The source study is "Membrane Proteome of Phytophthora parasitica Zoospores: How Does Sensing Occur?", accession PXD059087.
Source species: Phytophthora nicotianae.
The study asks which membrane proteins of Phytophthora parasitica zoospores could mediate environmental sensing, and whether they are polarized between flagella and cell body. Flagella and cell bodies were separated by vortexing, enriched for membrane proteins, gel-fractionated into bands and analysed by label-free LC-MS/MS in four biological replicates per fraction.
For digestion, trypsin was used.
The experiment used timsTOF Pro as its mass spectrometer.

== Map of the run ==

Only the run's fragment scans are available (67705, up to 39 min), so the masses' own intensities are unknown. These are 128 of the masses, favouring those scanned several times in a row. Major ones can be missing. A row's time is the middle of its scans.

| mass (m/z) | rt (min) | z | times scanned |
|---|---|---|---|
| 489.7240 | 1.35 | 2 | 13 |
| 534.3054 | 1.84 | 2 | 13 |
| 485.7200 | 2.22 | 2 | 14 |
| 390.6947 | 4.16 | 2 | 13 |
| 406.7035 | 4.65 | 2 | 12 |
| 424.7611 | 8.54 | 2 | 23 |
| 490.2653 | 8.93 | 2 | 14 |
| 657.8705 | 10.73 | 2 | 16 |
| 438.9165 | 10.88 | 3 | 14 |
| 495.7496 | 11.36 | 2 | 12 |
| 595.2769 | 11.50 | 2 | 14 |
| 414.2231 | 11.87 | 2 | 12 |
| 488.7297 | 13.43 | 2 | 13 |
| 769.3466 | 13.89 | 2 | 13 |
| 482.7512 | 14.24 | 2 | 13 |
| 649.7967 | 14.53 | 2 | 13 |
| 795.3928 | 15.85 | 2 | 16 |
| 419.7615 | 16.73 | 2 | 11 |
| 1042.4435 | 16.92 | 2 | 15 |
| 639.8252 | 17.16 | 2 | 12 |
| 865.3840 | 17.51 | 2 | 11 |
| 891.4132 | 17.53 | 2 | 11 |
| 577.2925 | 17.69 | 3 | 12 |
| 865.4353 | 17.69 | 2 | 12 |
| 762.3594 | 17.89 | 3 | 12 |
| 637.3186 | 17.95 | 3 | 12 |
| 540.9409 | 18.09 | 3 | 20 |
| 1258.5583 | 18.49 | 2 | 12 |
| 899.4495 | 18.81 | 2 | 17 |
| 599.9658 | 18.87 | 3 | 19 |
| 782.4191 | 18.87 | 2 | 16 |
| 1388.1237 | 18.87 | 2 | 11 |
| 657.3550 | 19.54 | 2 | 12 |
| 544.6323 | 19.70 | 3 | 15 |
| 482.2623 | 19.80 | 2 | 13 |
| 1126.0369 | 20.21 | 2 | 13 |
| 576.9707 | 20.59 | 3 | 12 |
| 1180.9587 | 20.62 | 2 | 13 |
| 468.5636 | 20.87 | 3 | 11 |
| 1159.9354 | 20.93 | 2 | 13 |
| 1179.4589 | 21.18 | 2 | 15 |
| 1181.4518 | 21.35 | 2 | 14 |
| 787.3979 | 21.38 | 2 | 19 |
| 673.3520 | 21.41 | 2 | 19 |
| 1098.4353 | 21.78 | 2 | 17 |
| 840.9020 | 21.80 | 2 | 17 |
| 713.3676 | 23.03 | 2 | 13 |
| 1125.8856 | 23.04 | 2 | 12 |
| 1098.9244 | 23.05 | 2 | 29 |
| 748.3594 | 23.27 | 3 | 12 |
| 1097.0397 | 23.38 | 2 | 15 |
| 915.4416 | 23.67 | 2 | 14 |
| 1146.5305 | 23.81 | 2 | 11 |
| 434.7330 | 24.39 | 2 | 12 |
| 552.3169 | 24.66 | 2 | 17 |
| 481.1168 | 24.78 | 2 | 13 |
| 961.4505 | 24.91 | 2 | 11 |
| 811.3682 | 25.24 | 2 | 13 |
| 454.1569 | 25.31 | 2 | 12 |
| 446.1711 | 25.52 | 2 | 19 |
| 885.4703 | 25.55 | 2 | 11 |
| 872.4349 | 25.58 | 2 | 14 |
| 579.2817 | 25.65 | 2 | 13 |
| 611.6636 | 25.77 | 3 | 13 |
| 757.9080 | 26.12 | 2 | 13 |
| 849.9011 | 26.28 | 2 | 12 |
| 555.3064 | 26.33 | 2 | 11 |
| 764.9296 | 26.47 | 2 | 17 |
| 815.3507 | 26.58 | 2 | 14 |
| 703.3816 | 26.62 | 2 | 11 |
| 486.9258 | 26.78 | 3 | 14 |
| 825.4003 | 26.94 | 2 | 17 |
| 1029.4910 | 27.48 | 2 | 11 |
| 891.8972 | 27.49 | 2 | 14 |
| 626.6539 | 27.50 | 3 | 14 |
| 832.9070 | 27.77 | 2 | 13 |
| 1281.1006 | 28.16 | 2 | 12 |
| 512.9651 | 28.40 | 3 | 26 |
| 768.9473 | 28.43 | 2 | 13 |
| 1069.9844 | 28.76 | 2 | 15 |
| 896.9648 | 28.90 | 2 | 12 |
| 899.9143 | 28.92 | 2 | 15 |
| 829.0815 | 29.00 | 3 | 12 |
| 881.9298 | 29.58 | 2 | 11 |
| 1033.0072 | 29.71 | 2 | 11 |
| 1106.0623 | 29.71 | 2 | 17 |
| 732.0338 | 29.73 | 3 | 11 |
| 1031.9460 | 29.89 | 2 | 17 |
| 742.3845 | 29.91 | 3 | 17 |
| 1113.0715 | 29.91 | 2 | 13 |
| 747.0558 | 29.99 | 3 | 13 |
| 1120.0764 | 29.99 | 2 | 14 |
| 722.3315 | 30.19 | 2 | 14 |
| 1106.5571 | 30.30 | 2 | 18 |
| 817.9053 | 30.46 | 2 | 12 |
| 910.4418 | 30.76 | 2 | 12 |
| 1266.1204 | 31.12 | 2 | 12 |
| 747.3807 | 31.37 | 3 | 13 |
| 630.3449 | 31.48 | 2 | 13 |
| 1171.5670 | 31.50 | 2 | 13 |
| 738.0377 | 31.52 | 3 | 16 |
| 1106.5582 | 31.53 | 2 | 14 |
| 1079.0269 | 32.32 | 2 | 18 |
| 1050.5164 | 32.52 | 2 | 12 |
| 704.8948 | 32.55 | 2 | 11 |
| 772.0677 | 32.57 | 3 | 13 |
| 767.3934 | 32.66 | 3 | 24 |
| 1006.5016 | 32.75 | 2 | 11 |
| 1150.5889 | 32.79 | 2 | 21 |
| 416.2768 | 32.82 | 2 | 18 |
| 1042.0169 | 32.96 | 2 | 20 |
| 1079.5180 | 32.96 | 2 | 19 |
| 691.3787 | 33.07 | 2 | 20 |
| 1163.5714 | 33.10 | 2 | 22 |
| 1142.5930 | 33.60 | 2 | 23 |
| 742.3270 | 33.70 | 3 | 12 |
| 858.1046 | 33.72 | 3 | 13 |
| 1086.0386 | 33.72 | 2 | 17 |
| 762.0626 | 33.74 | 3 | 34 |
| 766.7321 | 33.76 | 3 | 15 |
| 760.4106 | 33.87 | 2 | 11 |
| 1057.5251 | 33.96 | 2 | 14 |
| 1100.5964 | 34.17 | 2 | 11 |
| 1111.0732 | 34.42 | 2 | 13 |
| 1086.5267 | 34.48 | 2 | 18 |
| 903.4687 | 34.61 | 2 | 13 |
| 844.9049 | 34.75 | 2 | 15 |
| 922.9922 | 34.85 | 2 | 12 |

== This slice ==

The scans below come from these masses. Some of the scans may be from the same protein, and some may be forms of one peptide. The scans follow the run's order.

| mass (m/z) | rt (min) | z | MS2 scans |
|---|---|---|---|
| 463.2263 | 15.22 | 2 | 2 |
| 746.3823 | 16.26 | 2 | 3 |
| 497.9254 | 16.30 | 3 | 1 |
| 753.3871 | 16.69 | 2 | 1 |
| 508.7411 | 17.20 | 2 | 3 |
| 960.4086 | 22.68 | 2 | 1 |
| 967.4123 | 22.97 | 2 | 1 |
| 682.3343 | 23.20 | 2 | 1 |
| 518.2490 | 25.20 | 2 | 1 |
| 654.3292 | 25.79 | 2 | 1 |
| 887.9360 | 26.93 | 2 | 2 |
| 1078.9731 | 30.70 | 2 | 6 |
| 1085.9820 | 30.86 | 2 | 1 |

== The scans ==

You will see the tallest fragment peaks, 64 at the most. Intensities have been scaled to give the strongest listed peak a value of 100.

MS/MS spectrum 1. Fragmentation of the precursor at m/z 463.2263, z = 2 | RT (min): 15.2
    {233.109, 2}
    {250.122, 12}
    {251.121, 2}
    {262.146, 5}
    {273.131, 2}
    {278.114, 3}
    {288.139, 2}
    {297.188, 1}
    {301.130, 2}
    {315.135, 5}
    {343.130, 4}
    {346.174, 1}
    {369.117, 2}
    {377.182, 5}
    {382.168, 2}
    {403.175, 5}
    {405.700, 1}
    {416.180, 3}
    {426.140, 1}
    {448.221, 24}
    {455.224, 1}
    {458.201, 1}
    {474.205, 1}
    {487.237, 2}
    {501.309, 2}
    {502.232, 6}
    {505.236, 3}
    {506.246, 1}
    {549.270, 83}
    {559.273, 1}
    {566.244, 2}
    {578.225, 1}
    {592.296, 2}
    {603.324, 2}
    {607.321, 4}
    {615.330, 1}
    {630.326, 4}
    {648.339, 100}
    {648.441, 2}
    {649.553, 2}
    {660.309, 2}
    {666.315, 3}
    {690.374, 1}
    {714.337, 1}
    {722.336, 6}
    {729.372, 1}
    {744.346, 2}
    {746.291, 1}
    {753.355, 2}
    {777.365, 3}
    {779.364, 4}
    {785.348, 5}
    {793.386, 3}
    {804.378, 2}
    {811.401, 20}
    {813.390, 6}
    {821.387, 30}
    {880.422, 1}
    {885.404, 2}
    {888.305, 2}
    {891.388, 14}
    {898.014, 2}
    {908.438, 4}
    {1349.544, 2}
Possible peptides:
1. NYVTWDK 0.90
Ions assigned: y3 = 448.221, y4 = 549.270, y5 = 648.339, y6 = 811.401, b2 = 278.114, b3 = 377.182, y5-18 = 630.326, y6-18 = 793.386, a2 = 250.122, internal VTWD = 502.232

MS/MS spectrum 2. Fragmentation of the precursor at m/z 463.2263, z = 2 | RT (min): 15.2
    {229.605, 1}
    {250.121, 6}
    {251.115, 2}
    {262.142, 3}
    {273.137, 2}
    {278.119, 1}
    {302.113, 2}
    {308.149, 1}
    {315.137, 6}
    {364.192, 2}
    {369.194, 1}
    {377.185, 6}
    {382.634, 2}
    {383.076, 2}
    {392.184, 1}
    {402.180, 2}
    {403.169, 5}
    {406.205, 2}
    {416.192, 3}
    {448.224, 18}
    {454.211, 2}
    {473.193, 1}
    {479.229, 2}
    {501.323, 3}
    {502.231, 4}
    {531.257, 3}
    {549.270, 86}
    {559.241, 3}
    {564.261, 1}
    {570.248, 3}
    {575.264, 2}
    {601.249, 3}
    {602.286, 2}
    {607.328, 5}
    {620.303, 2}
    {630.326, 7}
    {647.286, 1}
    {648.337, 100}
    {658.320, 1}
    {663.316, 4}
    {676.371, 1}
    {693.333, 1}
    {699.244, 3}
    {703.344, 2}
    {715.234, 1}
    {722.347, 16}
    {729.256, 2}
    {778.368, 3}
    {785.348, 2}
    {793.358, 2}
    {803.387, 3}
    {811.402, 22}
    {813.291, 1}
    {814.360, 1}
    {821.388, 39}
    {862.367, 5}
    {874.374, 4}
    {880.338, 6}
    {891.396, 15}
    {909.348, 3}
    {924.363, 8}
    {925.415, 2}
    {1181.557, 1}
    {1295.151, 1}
Same precursor as scan 1 and at about the same time. Recurring here: scan 1's b2, b3, y3, y4, y5 and y6.
Possible peptides:
1. NYVTWDK 0.98
Ions assigned: y2 = 262.142, y3 = 448.224, y4 = 549.270, y5 = 648.337, y6 = 811.402, y6^2 = 406.205, b2 = 278.119, b3 = 377.185, y4-18 = 531.257, y5-18 = 630.326, b5-17 = 647.286, a2 = 250.121, internal WD = 302.113, internal YVT = 364.192, internal VTWD = 502.231

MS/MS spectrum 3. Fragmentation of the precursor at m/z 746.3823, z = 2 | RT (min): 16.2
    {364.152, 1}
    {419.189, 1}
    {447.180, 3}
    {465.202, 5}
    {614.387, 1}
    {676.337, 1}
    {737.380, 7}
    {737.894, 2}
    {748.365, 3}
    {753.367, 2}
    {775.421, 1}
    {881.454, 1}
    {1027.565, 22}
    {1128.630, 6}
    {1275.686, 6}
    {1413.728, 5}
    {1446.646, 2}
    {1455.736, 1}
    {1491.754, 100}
Possible peptides:
1. ESFTPGVC[+57.0215]EPIKK 0.90
Ions assigned: y5 = 614.387, y9 = 1027.565, y10 = 1128.630, y11 = 1275.686, b3 = 364.152, b4 = 465.202, prec-18^2 = 737.380, prec = 1491.754

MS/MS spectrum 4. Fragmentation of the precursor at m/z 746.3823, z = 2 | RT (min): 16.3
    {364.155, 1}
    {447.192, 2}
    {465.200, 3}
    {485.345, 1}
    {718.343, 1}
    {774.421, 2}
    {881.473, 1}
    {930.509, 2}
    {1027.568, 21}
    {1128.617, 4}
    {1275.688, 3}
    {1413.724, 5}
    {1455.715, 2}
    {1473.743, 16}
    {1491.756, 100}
The same precursor as scan 3 and at about the same time. Shared peaks include scan 3's b3, b4, y9, y10 and y11.
Possible peptides:
1. ESFTPGVC[+57.0215]EPIKK 0.99
Ions assigned: y4 = 485.345, y6 = 774.421, y8 = 930.509, y9 = 1027.568, y10 = 1128.617, y11 = 1275.688, b3 = 364.155, b4 = 465.200, b7 = 718.343, b4-18 = 447.192, prec = 1491.756

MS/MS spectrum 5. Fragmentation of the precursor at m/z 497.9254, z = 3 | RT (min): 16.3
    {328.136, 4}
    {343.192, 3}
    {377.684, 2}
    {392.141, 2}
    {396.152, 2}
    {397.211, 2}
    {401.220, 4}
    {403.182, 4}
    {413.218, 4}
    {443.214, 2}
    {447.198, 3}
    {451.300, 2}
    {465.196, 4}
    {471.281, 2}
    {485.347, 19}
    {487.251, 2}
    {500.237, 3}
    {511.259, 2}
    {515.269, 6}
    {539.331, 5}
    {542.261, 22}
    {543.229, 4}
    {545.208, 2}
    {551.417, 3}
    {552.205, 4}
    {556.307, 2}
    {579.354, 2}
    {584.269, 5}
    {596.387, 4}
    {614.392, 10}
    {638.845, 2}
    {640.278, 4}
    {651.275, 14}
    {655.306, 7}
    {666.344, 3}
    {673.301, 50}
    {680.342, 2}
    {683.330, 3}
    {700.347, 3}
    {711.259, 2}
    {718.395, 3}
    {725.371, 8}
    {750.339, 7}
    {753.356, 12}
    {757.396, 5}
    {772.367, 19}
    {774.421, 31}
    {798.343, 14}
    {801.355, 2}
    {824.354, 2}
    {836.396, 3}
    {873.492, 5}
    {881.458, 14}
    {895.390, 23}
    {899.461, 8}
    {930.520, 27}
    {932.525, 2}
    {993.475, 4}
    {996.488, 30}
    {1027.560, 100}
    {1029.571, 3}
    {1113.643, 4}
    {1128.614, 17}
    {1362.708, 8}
The same neutral mass as scan 3, at another charge and at about the same time. Recurring here: that scan's b4, y5, y9 and y10.
Possible peptides:
1. ESFTPGVC[+57.0215]EPIKK 0.99
Ions assigned: y4 = 485.347, y5 = 614.392, y6 = 774.421, y7 = 873.492, y8 = 930.520, y9 = 1027.560, y10 = 1128.614, y12 = 1362.708, b4 = 465.196, y5-18 = 596.387, y6-17 = 757.396, internal PGVC[+57.0215]E = 543.229, internal PGVC[+57.0215]EP = 640.278

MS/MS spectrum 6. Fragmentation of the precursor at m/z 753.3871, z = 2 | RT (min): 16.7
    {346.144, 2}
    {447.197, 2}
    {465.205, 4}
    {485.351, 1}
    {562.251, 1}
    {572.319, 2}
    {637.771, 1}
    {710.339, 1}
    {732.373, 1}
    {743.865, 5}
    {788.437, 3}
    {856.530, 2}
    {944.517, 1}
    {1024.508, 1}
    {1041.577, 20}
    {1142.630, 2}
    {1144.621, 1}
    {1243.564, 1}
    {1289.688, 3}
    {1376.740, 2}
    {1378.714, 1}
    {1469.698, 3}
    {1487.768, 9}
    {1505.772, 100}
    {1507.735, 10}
Compared with scan 5, the neutral mass is about 14.01 Da heavier. Recurring here: scan 5's b4 and y4. Shifted by that mass: scan 5's y6 to 788.437, y8 to 944.517, y9 to 1041.577, y10 to 1142.630, y12 to 1376.740.
Possible peptides:
1. ESFTPGVC[+57.0215]E[+14.0157]PIKK 0.85
Ions assigned: y4 = 485.351, y6 = 788.437, y8 = 944.517, y9 = 1041.577, y10 = 1142.630, y11 = 1289.688, y12 = 1376.740, b4 = 465.205, b5 = 562.251, b3-18 = 346.144, prec = 1505.772

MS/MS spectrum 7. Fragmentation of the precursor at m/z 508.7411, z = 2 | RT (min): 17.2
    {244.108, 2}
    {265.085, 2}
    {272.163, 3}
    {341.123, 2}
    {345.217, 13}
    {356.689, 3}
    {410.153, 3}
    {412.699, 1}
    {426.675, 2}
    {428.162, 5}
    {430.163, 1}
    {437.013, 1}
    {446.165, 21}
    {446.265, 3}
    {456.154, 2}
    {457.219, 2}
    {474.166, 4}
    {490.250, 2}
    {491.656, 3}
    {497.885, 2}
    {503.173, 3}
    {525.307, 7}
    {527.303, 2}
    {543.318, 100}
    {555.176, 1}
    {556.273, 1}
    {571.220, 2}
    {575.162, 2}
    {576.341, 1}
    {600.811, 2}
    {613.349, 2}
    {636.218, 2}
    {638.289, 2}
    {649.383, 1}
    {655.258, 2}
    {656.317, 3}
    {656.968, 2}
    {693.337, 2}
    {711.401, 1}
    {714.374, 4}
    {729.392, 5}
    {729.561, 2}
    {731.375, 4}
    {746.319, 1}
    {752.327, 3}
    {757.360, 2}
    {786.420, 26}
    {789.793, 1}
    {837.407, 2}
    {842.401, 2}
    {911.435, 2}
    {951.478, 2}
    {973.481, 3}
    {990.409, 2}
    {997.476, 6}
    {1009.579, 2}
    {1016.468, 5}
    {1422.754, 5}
Possible peptides:
1. DDGWPTPTK 0.99
Ions assigned: y3 = 345.217, y4 = 446.265, y5 = 543.318, y5^2 = 272.163, y7 = 786.420, b4 = 474.166, b5 = 571.220, y5-18 = 525.307, y6-17^2 = 356.689, b4-18 = 456.154, internal GW = 244.108

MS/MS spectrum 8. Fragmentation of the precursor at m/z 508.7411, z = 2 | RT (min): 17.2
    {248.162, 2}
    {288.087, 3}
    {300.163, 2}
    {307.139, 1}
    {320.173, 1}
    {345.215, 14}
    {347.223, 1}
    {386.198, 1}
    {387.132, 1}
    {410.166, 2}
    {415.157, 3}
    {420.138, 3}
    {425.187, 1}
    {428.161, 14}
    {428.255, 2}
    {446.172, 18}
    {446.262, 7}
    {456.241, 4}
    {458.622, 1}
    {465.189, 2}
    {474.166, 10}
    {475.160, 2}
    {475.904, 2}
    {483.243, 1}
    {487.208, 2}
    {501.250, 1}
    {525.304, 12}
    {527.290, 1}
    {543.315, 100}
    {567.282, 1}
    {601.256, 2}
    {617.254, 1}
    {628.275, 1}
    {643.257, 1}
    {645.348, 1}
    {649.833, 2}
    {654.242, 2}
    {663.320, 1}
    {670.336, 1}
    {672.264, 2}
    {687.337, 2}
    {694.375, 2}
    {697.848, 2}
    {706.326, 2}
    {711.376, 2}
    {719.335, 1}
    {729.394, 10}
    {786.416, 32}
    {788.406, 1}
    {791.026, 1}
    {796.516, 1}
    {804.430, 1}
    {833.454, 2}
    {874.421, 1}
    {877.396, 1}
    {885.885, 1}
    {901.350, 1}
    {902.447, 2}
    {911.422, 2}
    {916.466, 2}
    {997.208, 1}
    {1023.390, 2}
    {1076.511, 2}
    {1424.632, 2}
Same precursor as scan 7 and at about the same time. Shared peaks include scan 7's b4, y3, y4, y5 and y7.
Possible peptides:
1. DDGWPTPTK 0.99
Ions assigned: y2 = 248.162, y3 = 345.215, y4 = 446.262, y5 = 543.315, y6 = 729.394, y7 = 786.416, b3 = 288.087, b4 = 474.166, b6 = 672.264, y4-18 = 428.255, y5-18 = 525.304

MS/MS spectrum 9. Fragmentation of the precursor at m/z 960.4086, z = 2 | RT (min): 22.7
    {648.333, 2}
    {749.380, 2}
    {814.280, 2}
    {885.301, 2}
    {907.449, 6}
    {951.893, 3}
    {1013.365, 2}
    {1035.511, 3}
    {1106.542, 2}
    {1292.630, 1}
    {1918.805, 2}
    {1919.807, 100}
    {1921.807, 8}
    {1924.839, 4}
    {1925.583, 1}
Possible peptides:
1. YC[+57.0215]GSC[+57.0215]WAQGTTSALSDR 0.90
Ions assigned: y6 = 648.333, y7 = 749.380, y9 = 907.449, y10 = 1035.511, y11 = 1106.542, y12 = 1292.630, b7 = 885.301, b8 = 1013.365, prec-17^2 = 951.893, prec = 1919.807

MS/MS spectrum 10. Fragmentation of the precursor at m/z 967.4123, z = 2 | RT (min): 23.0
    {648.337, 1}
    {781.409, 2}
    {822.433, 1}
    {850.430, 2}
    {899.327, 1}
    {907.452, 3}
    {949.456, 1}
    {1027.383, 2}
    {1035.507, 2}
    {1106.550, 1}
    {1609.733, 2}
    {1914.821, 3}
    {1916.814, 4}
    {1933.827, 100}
Possible peptides:
1. YC[+57.0215]GSC[+71.0371]WAQGTTSALSDR 0.35
Ions assigned: y6 = 648.337, y8 = 850.430, y9 = 907.452, y10 = 1035.507, y11 = 1106.550, b7 = 899.327, b8 = 1027.383, prec = 1933.827

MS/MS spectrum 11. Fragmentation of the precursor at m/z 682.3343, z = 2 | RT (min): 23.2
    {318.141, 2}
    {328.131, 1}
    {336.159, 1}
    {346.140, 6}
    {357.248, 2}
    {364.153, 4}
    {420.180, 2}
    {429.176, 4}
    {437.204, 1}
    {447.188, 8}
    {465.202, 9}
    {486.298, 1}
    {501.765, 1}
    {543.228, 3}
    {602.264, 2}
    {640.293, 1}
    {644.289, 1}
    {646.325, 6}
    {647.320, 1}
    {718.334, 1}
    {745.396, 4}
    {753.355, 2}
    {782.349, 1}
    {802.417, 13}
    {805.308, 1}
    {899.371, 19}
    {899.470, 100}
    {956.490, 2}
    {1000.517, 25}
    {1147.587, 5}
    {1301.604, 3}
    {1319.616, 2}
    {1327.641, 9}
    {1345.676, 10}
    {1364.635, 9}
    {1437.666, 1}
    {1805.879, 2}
Relative to scan 3, the neutral mass is about 128.10 Da lighter. Shared peaks include scan 3's b3 and b4. Moved by the same mass: scan 3's y5 to 486.298 (y4 here), y9 to 899.470 (y8 here), y10 to 1000.517 (y9 here), y11 to 1147.587 (y10 here).
Possible peptides:
1. ESFTPGVC[+57.0215]EPIK 0.99
Ions assigned: y3 = 357.248, y4 = 486.298, y5 = 646.325, y6 = 745.396, y7 = 802.417, y8 = 899.470, y9 = 1000.517, y10 = 1147.587, b3 = 364.153, b4 = 465.202, b3-18 = 346.140, b4-18 = 447.188, a3 = 336.159, a4 = 437.204, internal PGVC[+57.0215]E = 543.228

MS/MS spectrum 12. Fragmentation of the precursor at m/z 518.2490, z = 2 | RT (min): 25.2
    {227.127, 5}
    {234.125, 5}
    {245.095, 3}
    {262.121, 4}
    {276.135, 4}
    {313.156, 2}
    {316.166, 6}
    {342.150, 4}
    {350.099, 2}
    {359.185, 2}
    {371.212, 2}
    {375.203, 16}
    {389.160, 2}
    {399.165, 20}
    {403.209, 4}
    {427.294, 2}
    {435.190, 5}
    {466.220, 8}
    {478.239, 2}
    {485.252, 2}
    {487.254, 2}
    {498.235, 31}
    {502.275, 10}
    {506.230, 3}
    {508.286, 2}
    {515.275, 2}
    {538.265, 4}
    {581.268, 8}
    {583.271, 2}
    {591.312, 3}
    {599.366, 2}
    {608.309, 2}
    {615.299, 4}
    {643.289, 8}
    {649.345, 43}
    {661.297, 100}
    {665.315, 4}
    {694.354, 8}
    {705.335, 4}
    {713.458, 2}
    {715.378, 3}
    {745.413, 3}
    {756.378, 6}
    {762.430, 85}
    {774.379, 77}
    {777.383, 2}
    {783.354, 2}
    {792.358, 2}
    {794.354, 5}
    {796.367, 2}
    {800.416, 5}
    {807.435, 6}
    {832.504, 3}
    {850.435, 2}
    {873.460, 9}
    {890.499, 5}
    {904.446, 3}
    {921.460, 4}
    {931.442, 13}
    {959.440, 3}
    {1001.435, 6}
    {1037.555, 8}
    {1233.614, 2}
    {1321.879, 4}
Possible peptides:
1. NFLYVGDAH 0.99
Ions assigned: y4 = 399.165, y5 = 498.235, y6 = 661.297, y7 = 774.379, y8 = 921.460, b2 = 262.121, b3 = 375.203, b4 = 538.265, b6 = 694.354, y6-18 = 643.289, y7-18 = 756.378, b2-17 = 245.095, b7-17 = 792.358, a2 = 234.125, internal YVGD = 435.190

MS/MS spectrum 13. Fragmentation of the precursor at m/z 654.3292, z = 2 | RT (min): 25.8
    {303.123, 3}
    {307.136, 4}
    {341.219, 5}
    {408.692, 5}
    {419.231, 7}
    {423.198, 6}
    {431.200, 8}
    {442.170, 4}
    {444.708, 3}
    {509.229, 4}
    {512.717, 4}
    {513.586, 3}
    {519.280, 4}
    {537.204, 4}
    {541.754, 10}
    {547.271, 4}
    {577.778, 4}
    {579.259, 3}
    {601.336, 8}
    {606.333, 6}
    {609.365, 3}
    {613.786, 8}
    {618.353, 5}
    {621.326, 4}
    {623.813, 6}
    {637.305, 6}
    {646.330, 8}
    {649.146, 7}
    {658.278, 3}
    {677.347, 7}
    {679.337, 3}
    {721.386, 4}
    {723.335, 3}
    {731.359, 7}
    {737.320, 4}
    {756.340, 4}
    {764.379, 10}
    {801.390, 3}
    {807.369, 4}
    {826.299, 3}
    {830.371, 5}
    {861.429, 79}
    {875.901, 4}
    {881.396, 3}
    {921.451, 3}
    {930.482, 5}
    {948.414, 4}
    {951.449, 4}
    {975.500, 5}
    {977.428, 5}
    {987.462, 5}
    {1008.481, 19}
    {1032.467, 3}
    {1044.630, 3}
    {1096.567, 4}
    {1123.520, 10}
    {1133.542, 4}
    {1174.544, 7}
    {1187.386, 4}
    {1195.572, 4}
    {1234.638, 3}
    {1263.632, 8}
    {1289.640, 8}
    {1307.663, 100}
Possible peptides:
1. LADFPSASAC[+57.0215]LR 0.99
Ions assigned: y4 = 519.280, y6 = 677.347, y7 = 764.379, y8 = 861.429, y9 = 1008.481, y10 = 1123.520, b11 = 1133.542, y3-17 = 431.200

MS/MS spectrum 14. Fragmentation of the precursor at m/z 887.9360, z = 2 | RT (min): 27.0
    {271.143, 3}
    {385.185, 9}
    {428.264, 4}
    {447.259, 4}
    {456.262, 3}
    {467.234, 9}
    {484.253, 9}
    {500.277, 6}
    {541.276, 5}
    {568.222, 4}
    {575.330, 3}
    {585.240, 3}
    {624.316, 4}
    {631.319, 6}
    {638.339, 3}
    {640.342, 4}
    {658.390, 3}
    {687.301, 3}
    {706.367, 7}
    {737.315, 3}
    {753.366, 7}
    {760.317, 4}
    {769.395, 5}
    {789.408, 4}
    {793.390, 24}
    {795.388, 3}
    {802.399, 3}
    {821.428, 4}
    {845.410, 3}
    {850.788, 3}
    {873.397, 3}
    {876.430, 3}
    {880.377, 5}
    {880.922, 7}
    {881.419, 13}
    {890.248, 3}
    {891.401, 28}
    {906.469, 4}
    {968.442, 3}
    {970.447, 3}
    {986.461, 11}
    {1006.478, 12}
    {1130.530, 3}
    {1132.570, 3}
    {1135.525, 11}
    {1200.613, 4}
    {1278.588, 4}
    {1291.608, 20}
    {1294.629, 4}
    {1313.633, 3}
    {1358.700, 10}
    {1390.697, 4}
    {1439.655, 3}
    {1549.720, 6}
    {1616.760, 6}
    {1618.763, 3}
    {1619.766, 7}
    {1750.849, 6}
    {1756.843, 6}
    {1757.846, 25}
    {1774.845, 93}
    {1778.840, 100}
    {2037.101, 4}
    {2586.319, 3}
Possible peptides:
1. GVNNVGVEGE[+14.0157]C[+57.0215]AFGVPR 0.85
Ions assigned: y4 = 428.264, y5 = 575.330, y9 = 1006.478, y10 = 1135.525, y12 = 1291.608, y13 = 1390.697, y15 = 1618.763, b3 = 271.143, b4 = 385.185, b5 = 484.253, b6 = 541.276, b7 = 640.342, b8 = 769.395, b5-17 = 467.234, a5 = 456.262

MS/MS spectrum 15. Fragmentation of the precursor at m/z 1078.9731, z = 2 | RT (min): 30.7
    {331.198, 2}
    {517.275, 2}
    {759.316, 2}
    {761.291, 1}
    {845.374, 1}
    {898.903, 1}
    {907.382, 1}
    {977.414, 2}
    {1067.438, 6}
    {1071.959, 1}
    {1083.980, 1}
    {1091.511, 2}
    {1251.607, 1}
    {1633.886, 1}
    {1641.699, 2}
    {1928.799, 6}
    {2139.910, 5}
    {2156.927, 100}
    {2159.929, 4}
Possible peptides:
1. NLQC[+57.0215]DQFAIC[+57.0215]ETC[+57.0215]WPSK 0.90
Ions assigned: y3 = 331.198, y4 = 517.275, y7 = 907.382, y8 = 1067.438, y13 = 1641.699, b6 = 759.316, b8 = 977.414, prec = 2156.927

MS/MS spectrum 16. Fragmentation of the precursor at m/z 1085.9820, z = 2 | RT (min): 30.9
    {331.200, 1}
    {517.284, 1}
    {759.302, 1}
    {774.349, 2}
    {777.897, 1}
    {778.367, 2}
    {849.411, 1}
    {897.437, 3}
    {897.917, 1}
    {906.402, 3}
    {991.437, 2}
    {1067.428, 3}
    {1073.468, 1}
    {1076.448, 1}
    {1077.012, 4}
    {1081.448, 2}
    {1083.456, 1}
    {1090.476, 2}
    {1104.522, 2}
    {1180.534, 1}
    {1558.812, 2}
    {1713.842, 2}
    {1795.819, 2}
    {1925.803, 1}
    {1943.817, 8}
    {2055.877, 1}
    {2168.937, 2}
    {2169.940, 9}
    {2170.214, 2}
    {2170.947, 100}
Possible peptides:
1. NLQC[+71.0371]DQFAIC[+57.0215]ETC[+57.0215]WPSK 0.35
Ions assigned: y3 = 331.200, y4 = 517.284, y6 = 778.367, y8 = 1067.428, y9 = 1180.534, y15 = 1943.817, b8 = 991.437, b9 = 1104.522, y15-18 = 1925.803, prec = 2170.947

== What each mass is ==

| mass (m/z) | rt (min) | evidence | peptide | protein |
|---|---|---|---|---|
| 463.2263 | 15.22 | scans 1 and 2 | NYVTWDK | cathepsin X (W2I481) |
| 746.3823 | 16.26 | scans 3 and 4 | ESFTPGVC[+57.0215]EPIKK | cathepsin X (W2I481) |
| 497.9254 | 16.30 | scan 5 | ESFTPGVC[+57.0215]EPIKK | cathepsin X (W2I481) |
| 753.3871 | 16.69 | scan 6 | ESFTPGVC[+57.0215]E[+14.0157]PIKK | cathepsin X (W2I481) |
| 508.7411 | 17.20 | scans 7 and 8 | DDGWPTPTK | cathepsin X (W2I481) |
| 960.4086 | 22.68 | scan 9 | YC[+57.0215]GSC[+57.0215]WAQGTTSALSDR | cathepsin X (W2I481) |
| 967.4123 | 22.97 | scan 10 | YC[+57.0215]GSC[+71.0371]WAQGTTSALSDR (only a guess) | cathepsin X (W2I481), if the peptide is right |
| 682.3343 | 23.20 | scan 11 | ESFTPGVC[+57.0215]EPIK | cathepsin X (W2I481) |
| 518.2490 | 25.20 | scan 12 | NFLYVGDAH | cathepsin X (W2I481) |
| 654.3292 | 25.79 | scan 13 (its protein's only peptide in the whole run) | LADFPSASAC[+57.0215]LR | MMS19 nucleotide excision repair protein (W2H3Y5) (rests on one peptide) |
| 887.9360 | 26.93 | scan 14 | GVNNVGVEGE[+14.0157]C[+57.0215]AFGVPR | cathepsin X (W2I481) |
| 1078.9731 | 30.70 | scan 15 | NLQC[+57.0215]DQFAIC[+57.0215]ETC[+57.0215]WPSK | cathepsin X (W2I481) |
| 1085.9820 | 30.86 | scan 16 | NLQC[+71.0371]DQFAIC[+57.0215]ETC[+57.0215]WPSK (only a guess) | cathepsin X (W2I481), if the peptide is right |

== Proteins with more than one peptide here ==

- Scans 1, 2, 3, 4, 5, 6, 7, 8, 9, 11, 12, 14 and 15: 8 peptides of cathepsin X (L914_18263, W2I481). These scans cover residues 286-311, 375-381, 388-404, 461-490 and 624-632 of its 632 residues. Scans 10 and 16 may belong here too.